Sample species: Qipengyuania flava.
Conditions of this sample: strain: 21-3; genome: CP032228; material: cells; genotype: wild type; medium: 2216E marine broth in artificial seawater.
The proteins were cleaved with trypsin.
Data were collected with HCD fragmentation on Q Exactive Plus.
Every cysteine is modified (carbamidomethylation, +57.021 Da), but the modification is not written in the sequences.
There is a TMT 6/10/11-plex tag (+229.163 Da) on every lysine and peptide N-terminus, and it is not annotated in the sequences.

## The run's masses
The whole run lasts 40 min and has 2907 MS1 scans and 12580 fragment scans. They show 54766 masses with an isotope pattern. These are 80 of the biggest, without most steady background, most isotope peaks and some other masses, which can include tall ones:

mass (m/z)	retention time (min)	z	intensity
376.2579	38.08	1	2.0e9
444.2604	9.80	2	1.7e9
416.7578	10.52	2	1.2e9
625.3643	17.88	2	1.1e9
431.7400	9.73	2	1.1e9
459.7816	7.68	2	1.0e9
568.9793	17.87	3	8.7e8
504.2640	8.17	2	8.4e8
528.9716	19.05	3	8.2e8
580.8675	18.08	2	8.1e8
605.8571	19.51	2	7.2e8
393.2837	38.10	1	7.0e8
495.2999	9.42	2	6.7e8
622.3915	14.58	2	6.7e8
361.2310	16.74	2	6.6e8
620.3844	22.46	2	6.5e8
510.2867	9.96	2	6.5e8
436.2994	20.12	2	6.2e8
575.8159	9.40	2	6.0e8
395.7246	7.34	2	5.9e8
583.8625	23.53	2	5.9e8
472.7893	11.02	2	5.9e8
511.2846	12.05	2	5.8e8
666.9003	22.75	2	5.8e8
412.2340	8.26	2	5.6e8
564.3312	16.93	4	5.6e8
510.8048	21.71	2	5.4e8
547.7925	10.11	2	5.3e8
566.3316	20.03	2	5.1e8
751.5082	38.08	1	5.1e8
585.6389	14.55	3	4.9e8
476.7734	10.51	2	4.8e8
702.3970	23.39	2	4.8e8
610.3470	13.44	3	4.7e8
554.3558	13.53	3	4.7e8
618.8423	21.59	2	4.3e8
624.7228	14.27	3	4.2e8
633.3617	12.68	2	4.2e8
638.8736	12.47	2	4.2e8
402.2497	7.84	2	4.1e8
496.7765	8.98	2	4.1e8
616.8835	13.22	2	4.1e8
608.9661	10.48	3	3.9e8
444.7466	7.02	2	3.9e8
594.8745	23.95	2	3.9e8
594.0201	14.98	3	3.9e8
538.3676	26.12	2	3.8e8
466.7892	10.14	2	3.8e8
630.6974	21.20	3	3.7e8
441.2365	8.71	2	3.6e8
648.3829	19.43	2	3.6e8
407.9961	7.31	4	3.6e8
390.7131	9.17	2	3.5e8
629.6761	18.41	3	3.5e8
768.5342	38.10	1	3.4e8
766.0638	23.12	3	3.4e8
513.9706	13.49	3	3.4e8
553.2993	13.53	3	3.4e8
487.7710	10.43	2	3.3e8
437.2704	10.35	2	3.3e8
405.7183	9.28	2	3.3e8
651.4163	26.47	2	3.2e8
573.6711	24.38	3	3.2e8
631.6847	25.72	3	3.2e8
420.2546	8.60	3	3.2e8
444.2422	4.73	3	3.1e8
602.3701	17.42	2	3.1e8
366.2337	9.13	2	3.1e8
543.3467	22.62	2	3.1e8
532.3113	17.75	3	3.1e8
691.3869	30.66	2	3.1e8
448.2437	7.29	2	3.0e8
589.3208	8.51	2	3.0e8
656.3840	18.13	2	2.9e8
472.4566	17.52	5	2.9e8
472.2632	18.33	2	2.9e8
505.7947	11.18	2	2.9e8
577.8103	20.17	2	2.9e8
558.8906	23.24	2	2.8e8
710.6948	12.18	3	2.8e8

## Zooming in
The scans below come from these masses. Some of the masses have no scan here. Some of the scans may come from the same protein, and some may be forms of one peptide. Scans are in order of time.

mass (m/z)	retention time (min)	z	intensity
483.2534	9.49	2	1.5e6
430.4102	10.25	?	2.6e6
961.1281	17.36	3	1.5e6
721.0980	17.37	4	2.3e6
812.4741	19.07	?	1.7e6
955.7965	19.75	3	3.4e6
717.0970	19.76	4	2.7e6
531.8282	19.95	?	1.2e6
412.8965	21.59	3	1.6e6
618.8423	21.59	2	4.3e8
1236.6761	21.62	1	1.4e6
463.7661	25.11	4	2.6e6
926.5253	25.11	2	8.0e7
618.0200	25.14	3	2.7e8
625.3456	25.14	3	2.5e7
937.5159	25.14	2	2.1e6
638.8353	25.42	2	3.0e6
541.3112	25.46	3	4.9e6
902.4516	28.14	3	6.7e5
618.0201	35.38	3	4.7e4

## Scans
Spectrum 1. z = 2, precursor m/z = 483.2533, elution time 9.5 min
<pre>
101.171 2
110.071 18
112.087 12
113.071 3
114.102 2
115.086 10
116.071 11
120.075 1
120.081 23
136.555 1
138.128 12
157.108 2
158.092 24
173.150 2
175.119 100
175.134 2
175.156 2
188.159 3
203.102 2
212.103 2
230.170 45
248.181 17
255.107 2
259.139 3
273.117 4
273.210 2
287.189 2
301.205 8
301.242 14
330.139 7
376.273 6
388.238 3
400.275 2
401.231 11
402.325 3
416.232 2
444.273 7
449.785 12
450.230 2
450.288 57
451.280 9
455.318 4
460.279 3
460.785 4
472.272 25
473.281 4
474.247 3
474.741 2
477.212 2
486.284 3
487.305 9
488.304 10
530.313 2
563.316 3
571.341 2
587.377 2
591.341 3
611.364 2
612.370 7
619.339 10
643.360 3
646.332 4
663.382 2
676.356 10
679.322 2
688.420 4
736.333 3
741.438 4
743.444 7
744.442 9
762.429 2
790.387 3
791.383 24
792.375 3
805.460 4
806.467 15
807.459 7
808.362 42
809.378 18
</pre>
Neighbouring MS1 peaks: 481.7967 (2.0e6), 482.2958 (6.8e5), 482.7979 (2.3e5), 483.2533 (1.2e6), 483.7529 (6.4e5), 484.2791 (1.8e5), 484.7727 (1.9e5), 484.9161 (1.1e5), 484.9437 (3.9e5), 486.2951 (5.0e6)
Fragment matches: 175.12 is y1, 679.32 is y6, 287.19 is b1, 401.23 is b2, 472.27 is b3, 619.34 is b4, 676.36 is b5, 791.38 is b6, 157.11 is y1-H2O, 158.09 is y1-NH3, 273.12 is y2-NH3, 330.14 is y3-NH3, 477.21 is y4-NH3, 444.27 is a3, 591.34 is a4, 474.25 is prec-H2O++, 474.74 is prec-NH3++, 112.09 is immonium R-NH3, 120.08 is immonium F, 230.17 is intact tag
Sequence: GNAFGDR 0.95
Source protein: TonB-dependent siderophore receptor (D0Y83_15210, A0A5P6NER1, Qipengyuania flava)

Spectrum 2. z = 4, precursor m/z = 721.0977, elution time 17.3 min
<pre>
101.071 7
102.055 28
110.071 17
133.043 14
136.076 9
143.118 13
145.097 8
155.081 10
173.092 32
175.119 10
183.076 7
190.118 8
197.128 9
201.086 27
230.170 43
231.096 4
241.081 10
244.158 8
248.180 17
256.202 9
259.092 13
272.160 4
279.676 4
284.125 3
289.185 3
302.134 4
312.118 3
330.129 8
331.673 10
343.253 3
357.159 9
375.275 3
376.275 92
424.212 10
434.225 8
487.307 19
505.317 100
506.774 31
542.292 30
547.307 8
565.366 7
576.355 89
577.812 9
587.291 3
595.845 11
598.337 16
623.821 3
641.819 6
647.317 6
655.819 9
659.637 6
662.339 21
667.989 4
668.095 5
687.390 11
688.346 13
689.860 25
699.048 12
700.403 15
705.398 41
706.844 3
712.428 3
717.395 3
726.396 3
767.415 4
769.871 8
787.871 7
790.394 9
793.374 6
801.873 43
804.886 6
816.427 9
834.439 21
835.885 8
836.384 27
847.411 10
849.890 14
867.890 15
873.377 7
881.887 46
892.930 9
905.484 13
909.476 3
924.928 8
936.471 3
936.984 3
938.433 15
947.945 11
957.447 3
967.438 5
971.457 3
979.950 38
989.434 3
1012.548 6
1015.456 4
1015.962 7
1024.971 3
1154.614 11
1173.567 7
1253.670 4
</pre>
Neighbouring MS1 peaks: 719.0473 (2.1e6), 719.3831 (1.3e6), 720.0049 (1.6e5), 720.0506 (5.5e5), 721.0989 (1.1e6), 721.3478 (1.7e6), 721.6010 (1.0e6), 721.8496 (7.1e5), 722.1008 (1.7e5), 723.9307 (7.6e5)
Fragment matches: 376.28 is y1, 505.32 is y2, 576.36 is y3, 705.40 is y4, 834.44 is y5, 905.48 is y6, 434.23 is b2, 547.31 is b3, 662.34 is b4, 790.39 is b5, 847.41 is b6, 1173.57 is b9, 655.82 is b10++, 801.87 is b12++, 881.89 is b13++, 938.43 is b14++, 487.31 is y2-H2O, 244.16 is y2-H2O++, 279.68 is y3-H2O++, 687.39 is y4-H2O, 816.43 is y5-H2O, 598.34 is b4-CH4SO, 726.40 is b5-CH4SO, 873.38 is b13-NH3++, 979.95 is b15-H2O++, 1015.46 is b16-H2O++, 1015.96 is b16-NH3++, 145.10 is int. TA-CO, 155.08 is int. GP, 173.09 is int. TA, 183.08 is int. AE-H2O, 201.09 is int. AE, 231.10 is int. EE-CO, 241.08 is int. EE-H2O, 259.09 is int. EE, 284.13 is int. TAE-H2O, 302.13 is int. TAE, 312.12 is int. AEE-H2O, 330.13 is int. AEE, 101.07 is immonium Q, 102.06 is immonium E, 110.07 is immonium H, 133.04 is immonium C(cam), 136.08 is immonium Y, 230.17 is intact tag
Sequence: GM[+15.9949]LDQGPQTHEYCLTAEEAEK 0.99
Source protein: DUF3617 domain-containing protein (D0Y83_13950, A0A5P6NDY0, Qipengyuania flava)

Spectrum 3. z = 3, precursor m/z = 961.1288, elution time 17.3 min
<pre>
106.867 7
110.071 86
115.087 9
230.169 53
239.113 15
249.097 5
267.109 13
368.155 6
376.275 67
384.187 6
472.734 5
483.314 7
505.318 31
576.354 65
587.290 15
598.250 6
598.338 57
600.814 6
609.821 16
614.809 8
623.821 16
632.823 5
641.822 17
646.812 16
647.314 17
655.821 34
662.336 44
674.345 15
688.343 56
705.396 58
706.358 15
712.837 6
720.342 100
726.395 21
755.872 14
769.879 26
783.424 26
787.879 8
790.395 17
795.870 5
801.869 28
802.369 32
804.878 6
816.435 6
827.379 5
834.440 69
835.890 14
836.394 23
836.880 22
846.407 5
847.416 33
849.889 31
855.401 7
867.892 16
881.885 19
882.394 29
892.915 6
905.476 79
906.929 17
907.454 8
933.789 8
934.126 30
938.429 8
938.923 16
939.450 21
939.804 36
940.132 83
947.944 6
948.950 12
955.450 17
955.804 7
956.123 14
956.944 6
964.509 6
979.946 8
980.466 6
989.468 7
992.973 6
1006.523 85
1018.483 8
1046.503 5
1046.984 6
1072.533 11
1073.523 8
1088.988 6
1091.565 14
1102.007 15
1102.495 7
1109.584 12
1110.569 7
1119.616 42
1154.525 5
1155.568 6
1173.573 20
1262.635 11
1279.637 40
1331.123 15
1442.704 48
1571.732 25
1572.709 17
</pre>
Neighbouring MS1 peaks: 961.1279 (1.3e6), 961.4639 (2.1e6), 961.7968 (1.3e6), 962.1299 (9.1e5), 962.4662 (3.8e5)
Same neutral mass as scan 2, at another charge and at about the same time. Shared peaks include scan 2's b13++, b14++, y1, y2, y3, y4, y5 and y6.
Fragment matches: 376.28 is y1, 505.32 is y2, 576.35 is y3, 705.40 is y4, 834.44 is y5, 905.48 is y6, 1006.52 is y7, 1119.62 is y8, 1279.64 is y9, 1442.70 is y10, 1571.73 is y11, 1046.50 is y16++, 662.34 is b4, 790.40 is b5, 847.42 is b6, 1072.53 is b8, 1173.57 is b9, 655.82 is b10++, 720.34 is b11++, 801.87 is b12++, 881.89 is b13++, 938.43 is b14++, 1088.99 is b17++, 816.44 is y5-H2O, 1102.01 is y17-NH3++, 483.31 is b3-CH4SO, 598.34 is b4-CH4SO, 726.40 is b5-CH4SO, 1109.58 is b9-CH4SO, 1155.57 is b9-H2O, 646.81 is b10-H2O++, 647.31 is b10-NH3++, 979.95 is b15-H2O++, 955.45 is prec-NH3+++, 239.11 is int. TH, 249.10 is int. HE-H2O, 267.11 is int. HE, 368.16 is int. THE, 384.19 is int. GPQT, 110.07 is immonium H, 230.17 is intact tag, 802.37 is b12++ isotope, 882.39 is b13++ isotope, 938.92 is b14++ isotope
Sequence: GM[+15.9949]LDQGPQTHEYCLTAEEAEK 0.99
Source protein: DUF3617 domain-containing protein (D0Y83_13950, A0A5P6NDY0, Qipengyuania flava)

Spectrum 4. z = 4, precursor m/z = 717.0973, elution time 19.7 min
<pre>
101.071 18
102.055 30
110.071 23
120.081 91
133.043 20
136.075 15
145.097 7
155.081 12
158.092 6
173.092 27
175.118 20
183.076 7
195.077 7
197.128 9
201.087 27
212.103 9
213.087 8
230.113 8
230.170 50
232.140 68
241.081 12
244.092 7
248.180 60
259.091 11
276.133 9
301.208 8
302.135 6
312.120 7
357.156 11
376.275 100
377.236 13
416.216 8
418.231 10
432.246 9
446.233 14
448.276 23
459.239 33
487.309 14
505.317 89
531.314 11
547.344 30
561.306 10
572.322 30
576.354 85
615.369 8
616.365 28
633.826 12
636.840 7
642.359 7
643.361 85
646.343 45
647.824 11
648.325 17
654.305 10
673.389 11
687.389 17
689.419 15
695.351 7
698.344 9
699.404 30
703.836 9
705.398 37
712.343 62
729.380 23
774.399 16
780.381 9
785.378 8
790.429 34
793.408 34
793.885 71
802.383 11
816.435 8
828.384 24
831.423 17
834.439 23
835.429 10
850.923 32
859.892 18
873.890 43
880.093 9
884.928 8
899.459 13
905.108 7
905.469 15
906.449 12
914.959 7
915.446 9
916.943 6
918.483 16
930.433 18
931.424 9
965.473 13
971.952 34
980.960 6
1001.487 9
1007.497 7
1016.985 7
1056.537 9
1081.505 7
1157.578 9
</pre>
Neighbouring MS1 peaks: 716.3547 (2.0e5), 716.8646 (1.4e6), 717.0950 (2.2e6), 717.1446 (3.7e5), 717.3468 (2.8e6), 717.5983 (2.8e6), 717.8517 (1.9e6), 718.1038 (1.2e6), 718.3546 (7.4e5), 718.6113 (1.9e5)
Against scan 2, the neutral mass is about 16.00 Da lighter. Shared peaks include scan 2's y1, y2, y3, y4, y5 and y6. Moved by the same mass: scan 2's b2 to 418.23, b3 to 531.31, b4 to 646.34, b5 to 774.40, b6 to 831.42.
Fragment matches: 376.28 is y1, 505.32 is y2, 576.35 is y3, 705.40 is y4, 834.44 is y5, 905.47 is y6, 418.23 is b2, 531.31 is b3, 646.34 is b4, 774.40 is b5, 831.42 is b6, 1056.54 is b8, 1157.58 is b9, 647.82 is b10++, 712.34 is b11++, 873.89 is b13++, 930.43 is b14++, 980.96 is b15++, 487.31 is y2-H2O, 687.39 is y4-H2O, 816.44 is y5-H2O, 703.84 is b11-NH3++, 971.95 is b15-H2O++, 302.14 is int. TAE, 101.07 is immonium Q, 102.06 is immonium E, 110.07 is immonium H, 133.04 is immonium C(cam), 136.08 is immonium Y, 230.17 is intact tag, 648.33 is b10++ isotope
Sequence: GMLDQGPQTHEYCLTAEEAEK 0.99
Source protein: DUF3617 domain-containing protein (D0Y83_13950, A0A5P6NDY0, Qipengyuania flava)

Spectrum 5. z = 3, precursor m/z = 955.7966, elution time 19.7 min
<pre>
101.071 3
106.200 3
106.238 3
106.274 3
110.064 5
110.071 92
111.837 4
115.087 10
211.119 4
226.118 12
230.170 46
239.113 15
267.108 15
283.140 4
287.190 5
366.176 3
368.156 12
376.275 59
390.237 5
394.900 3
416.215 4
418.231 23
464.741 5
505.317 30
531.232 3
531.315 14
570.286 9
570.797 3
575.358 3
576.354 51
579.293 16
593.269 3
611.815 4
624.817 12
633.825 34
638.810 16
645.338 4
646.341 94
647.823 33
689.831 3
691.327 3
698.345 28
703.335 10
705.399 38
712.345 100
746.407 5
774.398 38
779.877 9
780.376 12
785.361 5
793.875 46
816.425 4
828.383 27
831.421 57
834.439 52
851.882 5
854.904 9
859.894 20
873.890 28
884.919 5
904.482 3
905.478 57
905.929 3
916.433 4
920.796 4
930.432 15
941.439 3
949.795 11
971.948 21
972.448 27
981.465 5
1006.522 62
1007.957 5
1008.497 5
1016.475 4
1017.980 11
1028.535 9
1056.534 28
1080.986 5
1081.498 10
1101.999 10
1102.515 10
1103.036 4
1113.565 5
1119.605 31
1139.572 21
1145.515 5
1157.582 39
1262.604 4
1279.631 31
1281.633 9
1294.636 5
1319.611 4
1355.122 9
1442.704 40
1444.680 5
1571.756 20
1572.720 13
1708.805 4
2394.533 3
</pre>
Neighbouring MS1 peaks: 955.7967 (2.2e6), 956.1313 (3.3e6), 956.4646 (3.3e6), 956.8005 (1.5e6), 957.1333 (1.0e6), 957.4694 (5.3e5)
The same neutral mass as scan 4, in a different charge state and at about the same time. Shared peaks include scan 4's b13++, b14++, y1, y2, y3, y4, y5 and y6.
Fragment matches: 376.28 is y1, 505.32 is y2, 576.35 is y3, 705.40 is y4, 834.44 is y5, 905.48 is y6, 1006.52 is y7, 1119.61 is y8, 1279.63 is y9, 1442.70 is y10, 1708.81 is y12, 854.90 is y12++, 1017.98 is y15++, 287.19 is b1, 418.23 is b2, 531.32 is b3, 646.34 is b4, 774.40 is b5, 831.42 is b6, 1056.53 is b8, 1157.58 is b9, 1294.64 is b10, 647.82 is b10++, 712.35 is b11++, 793.88 is b12++, 873.89 is b13++, 930.43 is b14++, 1016.48 is b16++, 1080.99 is b17++, 1145.52 is b18++, 816.43 is y5-H2O, 1262.60 is y9-NH3, 1139.57 is b9-H2O, 703.34 is b11-H2O++, 785.36 is b12-NH3++, 971.95 is b15-H2O++, 972.45 is b15-NH3++, 1007.96 is b16-NH3++, 390.24 is a2, 746.41 is a5, 1028.54 is a8, 949.80 is prec-H2O+++, 211.12 is int. TH-CO, 226.12 is int. PQ, 239.11 is int. TH, 267.11 is int. HE, 283.14 is int. QGP, 368.16 is int. THE, 593.27 is int. PQTHE, 101.07 is immonium Q, 110.07 is immonium H, 230.17 is intact tag
Sequence: GMLDQGPQTHEYCLTAEEAEK 0.99
Source protein: DUF3617 domain-containing protein (D0Y83_13950, A0A5P6NDY0, Qipengyuania flava)

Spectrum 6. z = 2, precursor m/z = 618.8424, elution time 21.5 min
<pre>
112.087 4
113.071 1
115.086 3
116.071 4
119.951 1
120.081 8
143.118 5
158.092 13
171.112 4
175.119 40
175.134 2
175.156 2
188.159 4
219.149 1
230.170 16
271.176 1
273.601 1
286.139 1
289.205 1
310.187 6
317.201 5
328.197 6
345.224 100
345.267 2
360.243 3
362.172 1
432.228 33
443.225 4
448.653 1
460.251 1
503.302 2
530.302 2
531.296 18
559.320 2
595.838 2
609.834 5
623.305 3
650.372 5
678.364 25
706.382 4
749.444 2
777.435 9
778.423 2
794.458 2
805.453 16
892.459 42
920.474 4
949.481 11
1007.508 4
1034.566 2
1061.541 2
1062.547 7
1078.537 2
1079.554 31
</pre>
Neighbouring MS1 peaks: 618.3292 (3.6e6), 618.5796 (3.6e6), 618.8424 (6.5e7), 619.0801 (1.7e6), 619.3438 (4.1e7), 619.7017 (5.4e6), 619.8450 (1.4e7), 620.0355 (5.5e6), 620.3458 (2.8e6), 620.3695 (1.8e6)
Fragment matches: 175.12 is y1, 345.22 is y3, 460.25 is y4, 559.32 is y5, 706.38 is y6, 805.45 is y7, 920.47 is y8, 317.20 is b1, 432.23 is b2, 531.30 is b3, 678.36 is b4, 777.44 is b5, 892.46 is b6, 949.48 is b7, 158.09 is y1-NH3, 271.18 is y2-NH3, 328.20 is y3-NH3, 443.23 is y4-NH3, 289.21 is a1, 503.30 is a3, 650.37 is a4, 609.83 is prec-H2O++, 143.12 is int. GL-CO, 171.11 is int. GL, 286.14 is int. DGL, 362.17 is int. DVF, 112.09 is immonium R-NH3, 120.08 is immonium F, 230.17 is intact tag
Sequence: SDVFVDGLR 0.99
Source protein: TonB-dependent siderophore receptor (D0Y83_15210, A0A5P6NER1, Qipengyuania flava)

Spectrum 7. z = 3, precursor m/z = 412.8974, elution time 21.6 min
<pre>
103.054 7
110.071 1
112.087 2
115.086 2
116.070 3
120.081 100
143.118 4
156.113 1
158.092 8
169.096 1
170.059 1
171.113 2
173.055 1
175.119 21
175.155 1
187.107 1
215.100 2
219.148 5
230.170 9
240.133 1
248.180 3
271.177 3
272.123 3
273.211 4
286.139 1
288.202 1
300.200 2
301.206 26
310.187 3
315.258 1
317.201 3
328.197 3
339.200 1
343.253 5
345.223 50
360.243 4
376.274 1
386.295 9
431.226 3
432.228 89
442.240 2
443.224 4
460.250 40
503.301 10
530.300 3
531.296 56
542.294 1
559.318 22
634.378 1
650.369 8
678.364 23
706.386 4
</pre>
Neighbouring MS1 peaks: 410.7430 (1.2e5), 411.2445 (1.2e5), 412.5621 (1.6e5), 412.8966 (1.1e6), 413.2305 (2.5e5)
The same neutral mass as scan 6, in a different charge state and at about the same time. Recurring here: that scan's b2, b3, b4, y1, y3, y4, y5 and y6.
Fragment matches: 175.12 is y1, 288.20 is y2, 345.22 is y3, 460.25 is y4, 559.32 is y5, 706.39 is y6, 317.20 is b1, 432.23 is b2, 531.30 is b3, 678.36 is b4, 158.09 is y1-NH3, 271.18 is y2-NH3, 328.20 is y3-NH3, 442.24 is y4-H2O, 443.22 is y4-NH3, 542.29 is y5-NH3, 503.30 is a3, 650.37 is a4, 143.12 is int. GL-CO, 171.11 is int. GL, 173.06 is int. DG, 187.11 is int. DV-CO, 215.10 is int. DV, 272.12 is int. VDG, 286.14 is int. DGL, 112.09 is immonium R-NH3, 120.08 is immonium F, 230.17 is intact tag
Sequence: SDVFVDGLR 0.99
Source protein: TonB-dependent siderophore receptor (D0Y83_15210, A0A5P6NER1, Qipengyuania flava)

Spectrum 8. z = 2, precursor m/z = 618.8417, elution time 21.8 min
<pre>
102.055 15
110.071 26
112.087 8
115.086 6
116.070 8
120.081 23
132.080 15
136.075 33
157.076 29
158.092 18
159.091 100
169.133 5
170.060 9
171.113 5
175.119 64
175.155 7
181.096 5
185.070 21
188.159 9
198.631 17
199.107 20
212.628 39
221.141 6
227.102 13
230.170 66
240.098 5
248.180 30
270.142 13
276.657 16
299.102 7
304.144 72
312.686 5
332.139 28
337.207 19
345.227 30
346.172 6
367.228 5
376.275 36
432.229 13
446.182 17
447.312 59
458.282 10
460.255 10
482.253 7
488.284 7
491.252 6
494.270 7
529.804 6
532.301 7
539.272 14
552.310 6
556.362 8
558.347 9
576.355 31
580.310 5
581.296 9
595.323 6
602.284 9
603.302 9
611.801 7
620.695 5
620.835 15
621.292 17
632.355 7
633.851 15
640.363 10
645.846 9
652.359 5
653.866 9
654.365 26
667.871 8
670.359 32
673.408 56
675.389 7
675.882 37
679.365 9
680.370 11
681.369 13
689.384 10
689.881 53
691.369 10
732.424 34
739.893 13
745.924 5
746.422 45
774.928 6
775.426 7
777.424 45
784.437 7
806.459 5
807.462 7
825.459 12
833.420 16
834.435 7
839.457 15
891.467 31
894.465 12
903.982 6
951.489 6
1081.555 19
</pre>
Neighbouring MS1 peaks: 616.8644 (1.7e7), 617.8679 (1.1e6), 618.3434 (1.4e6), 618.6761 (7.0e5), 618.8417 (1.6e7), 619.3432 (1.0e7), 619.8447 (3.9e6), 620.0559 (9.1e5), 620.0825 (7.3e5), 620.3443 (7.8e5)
The same precursor as scan 6 and at about the same time. Shared peaks include that scan's b2, b5, y1, y3 and y4.
Fragment matches: 175.12 is y1, 345.23 is y3, 460.26 is y4, 432.23 is b2, 777.42 is b5, 158.09 is y1-NH3, 112.09 is immonium R-NH3, 120.08 is immonium F, 230.17 is intact tag
Sequence: SDVFVDGLR 0.90
Source protein: TonB-dependent siderophore receptor (D0Y83_15210, A0A5P6NER1, Qipengyuania flava)

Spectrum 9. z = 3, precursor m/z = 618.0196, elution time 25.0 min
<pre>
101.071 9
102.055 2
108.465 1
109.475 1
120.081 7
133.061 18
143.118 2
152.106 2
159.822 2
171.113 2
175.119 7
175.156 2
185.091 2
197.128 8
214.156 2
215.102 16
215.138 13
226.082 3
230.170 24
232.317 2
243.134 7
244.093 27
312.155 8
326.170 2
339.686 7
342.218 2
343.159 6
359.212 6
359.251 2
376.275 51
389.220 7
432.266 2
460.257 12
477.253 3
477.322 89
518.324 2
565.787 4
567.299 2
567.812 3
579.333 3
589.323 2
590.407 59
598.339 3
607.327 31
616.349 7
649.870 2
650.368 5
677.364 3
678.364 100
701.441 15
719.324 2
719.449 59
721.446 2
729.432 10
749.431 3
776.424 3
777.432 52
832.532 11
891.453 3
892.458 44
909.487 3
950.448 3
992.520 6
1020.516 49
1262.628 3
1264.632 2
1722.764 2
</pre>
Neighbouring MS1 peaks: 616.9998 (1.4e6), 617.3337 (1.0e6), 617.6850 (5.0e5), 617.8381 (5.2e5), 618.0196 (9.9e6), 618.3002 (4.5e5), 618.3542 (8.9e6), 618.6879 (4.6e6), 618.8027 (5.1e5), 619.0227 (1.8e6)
Fragment matches: 376.28 is y1, 477.32 is y2, 590.41 is y3, 719.45 is y4, 832.53 is y5, 359.21 is b1, 460.26 is b2, 607.33 is b3, 678.36 is b4, 777.43 is b5, 892.46 is b6, 1020.52 is b7, 359.25 is y1-NH3, 701.44 is y4-H2O, 589.32 is b3-H2O, 432.27 is a2, 579.33 is a3, 650.37 is a4, 992.52 is a7, 143.12 is int. AV-CO, 171.11 is int. AV, 197.13 is int. IT-H2O, 215.10 is int. VD, 215.14 is int. IT, 243.13 is int. IE, 244.09 is int. DQ, 343.16 is int. VDQ, 101.07 is immonium Q, 102.06 is immonium E, 120.08 is immonium F, 230.17 is intact tag
Sequence: ETFAVDQIEITK 0.99
Source protein: TonB-dependent siderophore receptor (D0Y83_15210, A0A5P6NER1, Qipengyuania flava)

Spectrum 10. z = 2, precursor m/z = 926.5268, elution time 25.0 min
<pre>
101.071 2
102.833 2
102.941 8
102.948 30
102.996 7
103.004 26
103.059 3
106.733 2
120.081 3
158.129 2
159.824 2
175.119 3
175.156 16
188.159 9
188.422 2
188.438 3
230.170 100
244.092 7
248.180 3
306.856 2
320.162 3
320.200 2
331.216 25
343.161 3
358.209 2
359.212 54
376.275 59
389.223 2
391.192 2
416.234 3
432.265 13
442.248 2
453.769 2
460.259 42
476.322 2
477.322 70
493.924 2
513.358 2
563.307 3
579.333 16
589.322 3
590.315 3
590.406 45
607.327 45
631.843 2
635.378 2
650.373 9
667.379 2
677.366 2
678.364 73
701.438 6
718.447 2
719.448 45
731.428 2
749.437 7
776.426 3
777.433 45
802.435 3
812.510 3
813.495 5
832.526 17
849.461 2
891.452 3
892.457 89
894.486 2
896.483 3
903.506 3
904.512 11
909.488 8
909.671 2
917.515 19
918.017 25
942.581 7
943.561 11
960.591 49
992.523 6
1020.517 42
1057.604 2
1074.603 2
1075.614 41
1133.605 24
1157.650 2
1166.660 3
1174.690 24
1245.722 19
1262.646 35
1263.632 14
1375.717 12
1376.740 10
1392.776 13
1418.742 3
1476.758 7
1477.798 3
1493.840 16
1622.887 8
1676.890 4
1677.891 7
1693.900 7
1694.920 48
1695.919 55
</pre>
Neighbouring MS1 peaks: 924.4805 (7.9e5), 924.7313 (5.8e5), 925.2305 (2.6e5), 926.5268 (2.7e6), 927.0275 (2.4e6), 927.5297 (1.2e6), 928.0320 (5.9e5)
The same neutral mass as scan 9, at another charge and at about the same time. Recurring here: scan 9's b5, b6, b7, y1, y2, y3, y4 and y5.
Fragment matches: 376.28 is y1, 477.32 is y2, 590.41 is y3, 719.45 is y4, 832.53 is y5, 960.59 is y6, 1075.61 is y7, 1174.69 is y8, 1245.72 is y9, 1392.78 is y10, 1493.84 is y11, 359.21 is b1, 460.26 is b2, 607.33 is b3, 678.36 is b4, 777.43 is b5, 892.46 is b6, 1020.52 is b7, 1133.61 is b8, 1262.65 is b9, 1375.72 is b10, 701.44 is y4-H2O, 942.58 is y6-H2O, 943.56 is y6-NH3, 1057.60 is y7-H2O, 1157.65 is y8-NH3, 442.25 is b2-H2O, 589.32 is b3-H2O, 331.22 is a1, 432.27 is a2, 579.33 is a3, 650.37 is a4, 749.44 is a5, 992.52 is a7, 917.52 is prec-H2O++, 918.02 is prec-NH3++, 244.09 is int. DQ, 320.16 is int. TFA, 343.16 is int. VDQ, 101.07 is immonium Q, 120.08 is immonium F, 230.17 is intact tag
Sequence: ETFAVDQIEITK 0.99
Source protein: TonB-dependent siderophore receptor (D0Y83_15210, A0A5P6NER1, Qipengyuania flava)

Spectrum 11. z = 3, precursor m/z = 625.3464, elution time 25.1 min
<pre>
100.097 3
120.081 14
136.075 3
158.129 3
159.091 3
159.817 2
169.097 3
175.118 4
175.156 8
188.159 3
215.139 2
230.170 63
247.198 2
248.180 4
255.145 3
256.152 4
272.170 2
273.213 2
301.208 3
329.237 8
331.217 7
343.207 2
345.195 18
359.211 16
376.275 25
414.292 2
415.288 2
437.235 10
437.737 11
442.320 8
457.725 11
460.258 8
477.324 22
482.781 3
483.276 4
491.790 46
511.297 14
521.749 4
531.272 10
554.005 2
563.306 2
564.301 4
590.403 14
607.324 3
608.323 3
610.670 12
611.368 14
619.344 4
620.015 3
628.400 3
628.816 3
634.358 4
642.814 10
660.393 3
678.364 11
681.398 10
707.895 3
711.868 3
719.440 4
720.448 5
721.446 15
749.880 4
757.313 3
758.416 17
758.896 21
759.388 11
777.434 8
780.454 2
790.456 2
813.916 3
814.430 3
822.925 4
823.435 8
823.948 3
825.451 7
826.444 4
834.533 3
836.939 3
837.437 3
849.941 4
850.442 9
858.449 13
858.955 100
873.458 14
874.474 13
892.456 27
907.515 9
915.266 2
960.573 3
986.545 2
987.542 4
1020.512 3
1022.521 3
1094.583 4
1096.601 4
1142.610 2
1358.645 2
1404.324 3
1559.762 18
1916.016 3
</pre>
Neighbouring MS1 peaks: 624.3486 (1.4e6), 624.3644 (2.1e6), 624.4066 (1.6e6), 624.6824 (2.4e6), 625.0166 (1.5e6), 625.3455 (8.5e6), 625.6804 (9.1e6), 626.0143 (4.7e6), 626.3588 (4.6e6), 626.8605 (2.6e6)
Compared with scan 10, this peptide measures about 21.98 Da heavier. Shared peaks include scan 10's b3, b4, b5, b6, b7, y1, y2 and y3.
Fragment matches: 376.28 is y1, 477.32 is y2, 590.40 is y3, 491.79 is y6++, 634.36 is y9++, 707.90 is y10++, 758.42 is y11++, 359.21 is b1, 460.26 is b2, 607.32 is b3, 678.36 is b4, 777.43 is b5, 892.46 is b6, 1020.51 is b7, 482.78 is y6-H2O++, 483.28 is y6-NH3++, 331.22 is a1, 619.34 is prec-H2O+++, 120.08 is immonium F, 230.17 is intact tag
Sequence: ETFAVDQIEITK + a sodium ion in place of a proton (+21.982 Da) (site open) 0.90
Source protein: TonB-dependent siderophore receptor (D0Y83_15210, A0A5P6NER1, Qipengyuania flava)

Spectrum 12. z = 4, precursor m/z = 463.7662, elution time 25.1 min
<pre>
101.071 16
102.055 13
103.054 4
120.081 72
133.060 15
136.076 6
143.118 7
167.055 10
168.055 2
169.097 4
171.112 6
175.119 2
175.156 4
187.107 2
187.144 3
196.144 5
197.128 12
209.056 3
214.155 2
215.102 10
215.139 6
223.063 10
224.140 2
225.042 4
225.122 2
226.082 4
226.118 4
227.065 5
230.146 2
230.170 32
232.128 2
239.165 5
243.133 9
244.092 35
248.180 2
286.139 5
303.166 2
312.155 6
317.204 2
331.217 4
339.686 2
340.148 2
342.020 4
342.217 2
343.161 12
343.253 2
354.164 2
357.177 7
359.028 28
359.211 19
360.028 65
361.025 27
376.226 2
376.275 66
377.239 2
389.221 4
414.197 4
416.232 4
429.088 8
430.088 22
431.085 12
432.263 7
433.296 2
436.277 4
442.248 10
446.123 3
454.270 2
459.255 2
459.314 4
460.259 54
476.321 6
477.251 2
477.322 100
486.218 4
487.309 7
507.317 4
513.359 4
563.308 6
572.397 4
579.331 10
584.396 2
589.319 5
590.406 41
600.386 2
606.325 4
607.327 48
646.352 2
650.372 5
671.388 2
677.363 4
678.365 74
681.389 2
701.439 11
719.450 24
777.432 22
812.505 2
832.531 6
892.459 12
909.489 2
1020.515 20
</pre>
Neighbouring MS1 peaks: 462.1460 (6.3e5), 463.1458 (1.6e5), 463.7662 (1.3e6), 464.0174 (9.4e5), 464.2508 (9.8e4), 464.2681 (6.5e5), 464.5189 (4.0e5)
The same neutral mass as scan 9, at another charge and at about the same time. The peaks in common include that scan's b5, b6, b7, y1, y2, y3, y4 and y5.
Fragment matches: 376.28 is y1, 477.32 is y2, 239.17 is y2++, 590.41 is y3, 719.45 is y4, 832.53 is y5, 359.21 is b1, 460.26 is b2, 607.33 is b3, 678.37 is b4, 777.43 is b5, 892.46 is b6, 1020.52 is b7, 459.31 is y2-H2O, 572.40 is y3-H2O, 701.44 is y4-H2O, 442.25 is b2-H2O, 589.32 is b3-H2O, 331.22 is a1, 432.26 is a2, 579.33 is a3, 650.37 is a4, 143.12 is int. AV-CO, 171.11 is int. AV, 187.11 is int. VD-CO, 187.14 is int. IT-CO, 197.13 is int. IT-H2O, 215.10 is int. VD, 215.14 is int. IT, 225.12 is int. IE-H2O, 243.13 is int. IE, 244.09 is int. DQ, 286.14 is int. AVD, 343.16 is int. VDQ, 357.18 is int. DQI, 414.20 is int. AVDQ, 486.22 is int. DQIE, 101.07 is immonium Q, 102.06 is immonium E, 120.08 is immonium F, 230.17 is intact tag
Sequence: ETFAVDQIEITK 0.99
Source protein: TonB-dependent siderophore receptor (D0Y83_15210, A0A5P6NER1, Qipengyuania flava)

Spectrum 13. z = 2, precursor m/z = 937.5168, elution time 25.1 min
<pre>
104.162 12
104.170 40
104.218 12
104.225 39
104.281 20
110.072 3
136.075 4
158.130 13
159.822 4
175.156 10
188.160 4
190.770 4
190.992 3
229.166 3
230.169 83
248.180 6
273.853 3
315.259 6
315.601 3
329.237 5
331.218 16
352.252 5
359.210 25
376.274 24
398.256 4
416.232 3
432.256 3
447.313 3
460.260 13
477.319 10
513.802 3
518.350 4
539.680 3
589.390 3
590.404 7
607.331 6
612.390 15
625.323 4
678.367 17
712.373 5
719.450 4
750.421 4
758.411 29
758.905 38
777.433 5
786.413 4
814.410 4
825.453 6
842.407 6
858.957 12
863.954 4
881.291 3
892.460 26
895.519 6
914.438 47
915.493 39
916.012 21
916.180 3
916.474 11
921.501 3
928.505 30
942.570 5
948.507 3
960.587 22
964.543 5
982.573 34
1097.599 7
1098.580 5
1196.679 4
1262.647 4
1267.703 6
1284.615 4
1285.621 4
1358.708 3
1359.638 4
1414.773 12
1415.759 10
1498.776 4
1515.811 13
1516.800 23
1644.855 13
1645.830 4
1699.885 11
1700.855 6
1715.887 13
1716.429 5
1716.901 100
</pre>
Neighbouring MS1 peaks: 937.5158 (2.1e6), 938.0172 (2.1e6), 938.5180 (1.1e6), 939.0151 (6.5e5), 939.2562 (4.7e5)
The same neutral mass as scan 11, in a different charge state and at about the same time. A modification may sit on another residue here, which would move the fragments between the two sites. The peaks in common include that scan's b2, b3, b4, b5, y1, y2, y3 and y11++.
Fragment matches: 376.27 is y1, 477.32 is y2, 590.40 is y3, 719.45 is y4, 960.59 is y6, 1097.60 is y7, 1196.68 is y8, 1267.70 is y9, 1414.77 is y10, 1515.81 is y11, 758.41 is y11++, 359.21 is b1, 460.26 is b2, 607.33 is b3, 678.37 is b4, 777.43 is b5, 914.44 is b6, 1284.62 is b9, 1498.78 is b11, 942.57 is y6-H2O, 331.22 is a1, 928.51 is prec-H2O++, 230.17 is intact tag, 1285.62 is b9 isotope
Sequence: ETFAVDQIEITK plus a sodium ion in place of a proton (+21.982 Da), site not determined 0.90
Source protein: TonB-dependent siderophore receptor (D0Y83_15210, A0A5P6NER1, Qipengyuania flava)

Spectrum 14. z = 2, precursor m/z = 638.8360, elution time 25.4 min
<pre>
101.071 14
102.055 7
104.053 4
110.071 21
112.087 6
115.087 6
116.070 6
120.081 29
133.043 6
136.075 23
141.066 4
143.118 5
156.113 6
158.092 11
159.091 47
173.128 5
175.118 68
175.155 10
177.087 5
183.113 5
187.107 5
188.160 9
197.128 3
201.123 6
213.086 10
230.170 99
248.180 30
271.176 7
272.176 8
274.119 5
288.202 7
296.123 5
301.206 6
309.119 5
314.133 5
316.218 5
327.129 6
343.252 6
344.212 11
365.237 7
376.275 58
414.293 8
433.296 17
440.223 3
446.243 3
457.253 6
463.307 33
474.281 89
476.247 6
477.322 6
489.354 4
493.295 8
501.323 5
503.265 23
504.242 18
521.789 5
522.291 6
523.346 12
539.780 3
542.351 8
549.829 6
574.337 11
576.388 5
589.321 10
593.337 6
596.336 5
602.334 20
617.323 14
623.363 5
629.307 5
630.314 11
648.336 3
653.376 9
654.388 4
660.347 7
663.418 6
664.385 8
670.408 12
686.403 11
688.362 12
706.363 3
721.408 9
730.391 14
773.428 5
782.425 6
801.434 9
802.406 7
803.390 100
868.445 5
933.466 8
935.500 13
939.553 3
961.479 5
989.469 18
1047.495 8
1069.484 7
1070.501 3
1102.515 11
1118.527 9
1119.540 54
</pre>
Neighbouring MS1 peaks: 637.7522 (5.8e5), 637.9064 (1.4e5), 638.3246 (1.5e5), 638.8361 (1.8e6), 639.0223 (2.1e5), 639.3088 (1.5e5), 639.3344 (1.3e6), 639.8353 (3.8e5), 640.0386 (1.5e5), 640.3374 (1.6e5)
Fragment matches: 175.12 is y1, 288.20 is y2, 474.28 is y3, 660.35 is y5, 773.43 is y6, 933.47 is y7, 344.21 is b1, 504.24 is b2, 617.32 is b3, 688.36 is b4, 803.39 is b5, 989.47 is b6, 158.09 is y1-NH3, 271.18 is y2-NH3, 457.25 is y3-NH3, 316.22 is a1, 476.25 is a2, 961.48 is a6, 112.09 is immonium R-NH3, 133.04 is immonium C(cam), 159.09 is immonium W, 230.17 is intact tag
Sequence: NCLADWIR 0.99
Source protein: SMc04008-like domain-containing protein (EKJ_01090, A0A3T1CE78, Qipengyuania flava)

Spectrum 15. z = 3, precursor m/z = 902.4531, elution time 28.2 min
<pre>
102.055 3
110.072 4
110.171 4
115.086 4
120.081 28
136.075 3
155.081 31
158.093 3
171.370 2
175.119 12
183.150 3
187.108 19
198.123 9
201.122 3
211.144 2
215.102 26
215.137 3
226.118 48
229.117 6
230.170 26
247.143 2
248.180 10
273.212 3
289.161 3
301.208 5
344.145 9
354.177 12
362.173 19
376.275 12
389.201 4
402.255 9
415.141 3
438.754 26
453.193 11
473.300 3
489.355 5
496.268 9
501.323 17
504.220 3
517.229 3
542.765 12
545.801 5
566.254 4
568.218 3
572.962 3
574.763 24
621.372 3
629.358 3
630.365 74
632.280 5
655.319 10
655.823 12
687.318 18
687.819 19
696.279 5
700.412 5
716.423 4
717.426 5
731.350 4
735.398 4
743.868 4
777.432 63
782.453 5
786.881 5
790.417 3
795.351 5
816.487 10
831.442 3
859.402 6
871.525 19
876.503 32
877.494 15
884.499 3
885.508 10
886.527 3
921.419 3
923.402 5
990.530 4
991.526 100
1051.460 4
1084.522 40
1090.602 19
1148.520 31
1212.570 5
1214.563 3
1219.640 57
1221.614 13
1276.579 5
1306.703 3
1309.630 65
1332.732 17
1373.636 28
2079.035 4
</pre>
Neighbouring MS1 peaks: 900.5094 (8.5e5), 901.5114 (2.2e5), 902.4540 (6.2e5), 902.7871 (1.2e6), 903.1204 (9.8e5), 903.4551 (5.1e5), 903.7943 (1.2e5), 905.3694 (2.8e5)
Fragment matches: 175.12 is y1, 453.19 is y3, 568.22 is y4, 696.28 is y5, 795.35 is y6, 923.40 is y7, 1051.46 is y8, 1148.52 is y9, 574.76 is y9++, 1276.58 is y11, 1373.64 is y12, 687.32 is y12++, 743.87 is y13++, 301.21 is b1, 402.26 is b2, 501.32 is b3, 630.37 is b4, 777.43 is b5, 876.50 is b6, 991.53 is b7, 1090.60 is b8, 1219.64 is b9, 1332.73 is b10, 158.09 is y1-NH3, 504.22 is y4-CH4SO, 632.28 is y5-CH4SO, 731.35 is y6-CH4SO, 517.23 is y8-H2O++, 1084.52 is y9-CH4SO, 542.77 is y9-CH4SO++, 566.25 is y9-NH3++, 1309.63 is y12-CH4SO, 655.32 is y12-CH4SO++, 273.21 is a1, 155.08 is int. PG, 183.15 is int. LP-CO, 187.11 is int. VD-CO, 198.12 is int. PQ-CO, 201.12 is int. TV, 211.14 is int. LP, 215.10 is int. VD, 226.12 is int. PQ, 229.12 is int. VE, 247.14 is int. FV, 344.15 is int. DVE, 354.18 is int. PQQ, 362.17 is int. FVD, 102.06 is immonium E, 120.08 is immonium F, 230.17 is intact tag, 655.82 is y12-CH4SO++ isotope, 687.82 is y12++ isotope
Sequence: ATVEFVDVELPGAPQQVQDM[+15.9949]MR 0.50 or ATVEFVDVELPGAPQQVQDMM[+15.9949]R 0.50
Too few site-determining ions to place the modification firmly.
Source protein: DUF3617 domain-containing protein (D0Y83_13950, A0A5P6NDY0, Qipengyuania flava)

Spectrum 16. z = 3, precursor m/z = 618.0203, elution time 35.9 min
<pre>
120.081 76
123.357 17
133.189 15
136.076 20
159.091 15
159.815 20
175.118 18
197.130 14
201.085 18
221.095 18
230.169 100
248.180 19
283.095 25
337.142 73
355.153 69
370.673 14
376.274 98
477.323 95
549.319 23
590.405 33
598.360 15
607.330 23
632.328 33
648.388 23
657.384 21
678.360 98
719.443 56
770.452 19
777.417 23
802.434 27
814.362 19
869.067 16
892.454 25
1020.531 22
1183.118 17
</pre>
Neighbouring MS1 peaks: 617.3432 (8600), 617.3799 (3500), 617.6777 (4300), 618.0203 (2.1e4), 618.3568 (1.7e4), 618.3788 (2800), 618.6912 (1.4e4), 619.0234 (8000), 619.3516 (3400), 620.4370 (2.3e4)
The same neutral mass as scan 10, in a different charge state, but 11 min later. The peaks in common include that scan's b3, b4, b6, b7, y1, y2, y3 and y4.
Fragment matches: 376.27 is y1, 477.32 is y2, 590.41 is y3, 719.44 is y4, 607.33 is b3, 678.36 is b4, 892.45 is b6, 1020.53 is b7, 120.08 is immonium F, 230.17 is intact tag
Sequence: ETFAVDQIEITK 0.99
Source protein: TonB-dependent siderophore receptor (D0Y83_15210, A0A5P6NER1, Qipengyuania flava)

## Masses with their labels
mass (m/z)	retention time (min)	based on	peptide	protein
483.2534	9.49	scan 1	GNAFGDR	TonB-dependent siderophore receptor (A0A5P6NER1)
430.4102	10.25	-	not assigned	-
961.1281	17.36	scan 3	GM[+15.9949]LDQGPQTHEYCLTAEEAEK	DUF3617 domain-containing protein (A0A5P6NDY0)
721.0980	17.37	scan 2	GM[+15.9949]LDQGPQTHEYCLTAEEAEK	DUF3617 domain-containing protein (A0A5P6NDY0)
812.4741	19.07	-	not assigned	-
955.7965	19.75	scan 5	GMLDQGPQTHEYCLTAEEAEK	DUF3617 domain-containing protein (A0A5P6NDY0)
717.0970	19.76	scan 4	GMLDQGPQTHEYCLTAEEAEK	DUF3617 domain-containing protein (A0A5P6NDY0)
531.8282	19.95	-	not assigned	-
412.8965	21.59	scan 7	SDVFVDGLR	TonB-dependent siderophore receptor (A0A5P6NER1)
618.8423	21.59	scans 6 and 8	SDVFVDGLR	TonB-dependent siderophore receptor (A0A5P6NER1)
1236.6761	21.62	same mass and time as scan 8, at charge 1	SDVFVDGLR	TonB-dependent siderophore receptor (A0A5P6NER1)
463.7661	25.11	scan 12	ETFAVDQIEITK	TonB-dependent siderophore receptor (A0A5P6NER1)
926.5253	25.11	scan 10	ETFAVDQIEITK	TonB-dependent siderophore receptor (A0A5P6NER1)
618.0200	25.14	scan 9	ETFAVDQIEITK	TonB-dependent siderophore receptor (A0A5P6NER1)
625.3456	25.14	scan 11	ETFAVDQIEITK plus a sodium ion in place of a proton (+21.982 Da), site not determined	TonB-dependent siderophore receptor (A0A5P6NER1)
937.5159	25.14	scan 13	ETFAVDQIEITK with a sodium ion in place of a proton (+21.982 Da) (unlocalised)	TonB-dependent siderophore receptor (A0A5P6NER1)
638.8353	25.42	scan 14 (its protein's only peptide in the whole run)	NCLADWIR	SMc04008-like domain-containing protein (A0A3T1CE78) (rests on one peptide)
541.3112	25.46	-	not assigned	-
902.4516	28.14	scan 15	ATVEFVDVELPGAPQQVQDM[+15.9949]MR (site uncertain)	DUF3617 domain-containing protein (A0A5P6NDY0)
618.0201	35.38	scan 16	ETFAVDQIEITK	TonB-dependent siderophore receptor (A0A5P6NER1)

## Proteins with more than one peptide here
- Scans 1, 6, 7, 8, 9, 10, 11, 12, 13 and 16: 3 peptides of TonB-dependent siderophore receptor (D0Y83_15210, A0A5P6NER1, Qipengyuania flava). These scans cover residues 127-133, 143-151 and 159-170 of its 788 residues.
- Scans 2, 3, 4, 5 and 15: 2 peptides of DUF3617 domain-containing protein (D0Y83_13950, A0A5P6NDY0, Qipengyuania flava). These scans cover residues 52-94 of its 181 residues.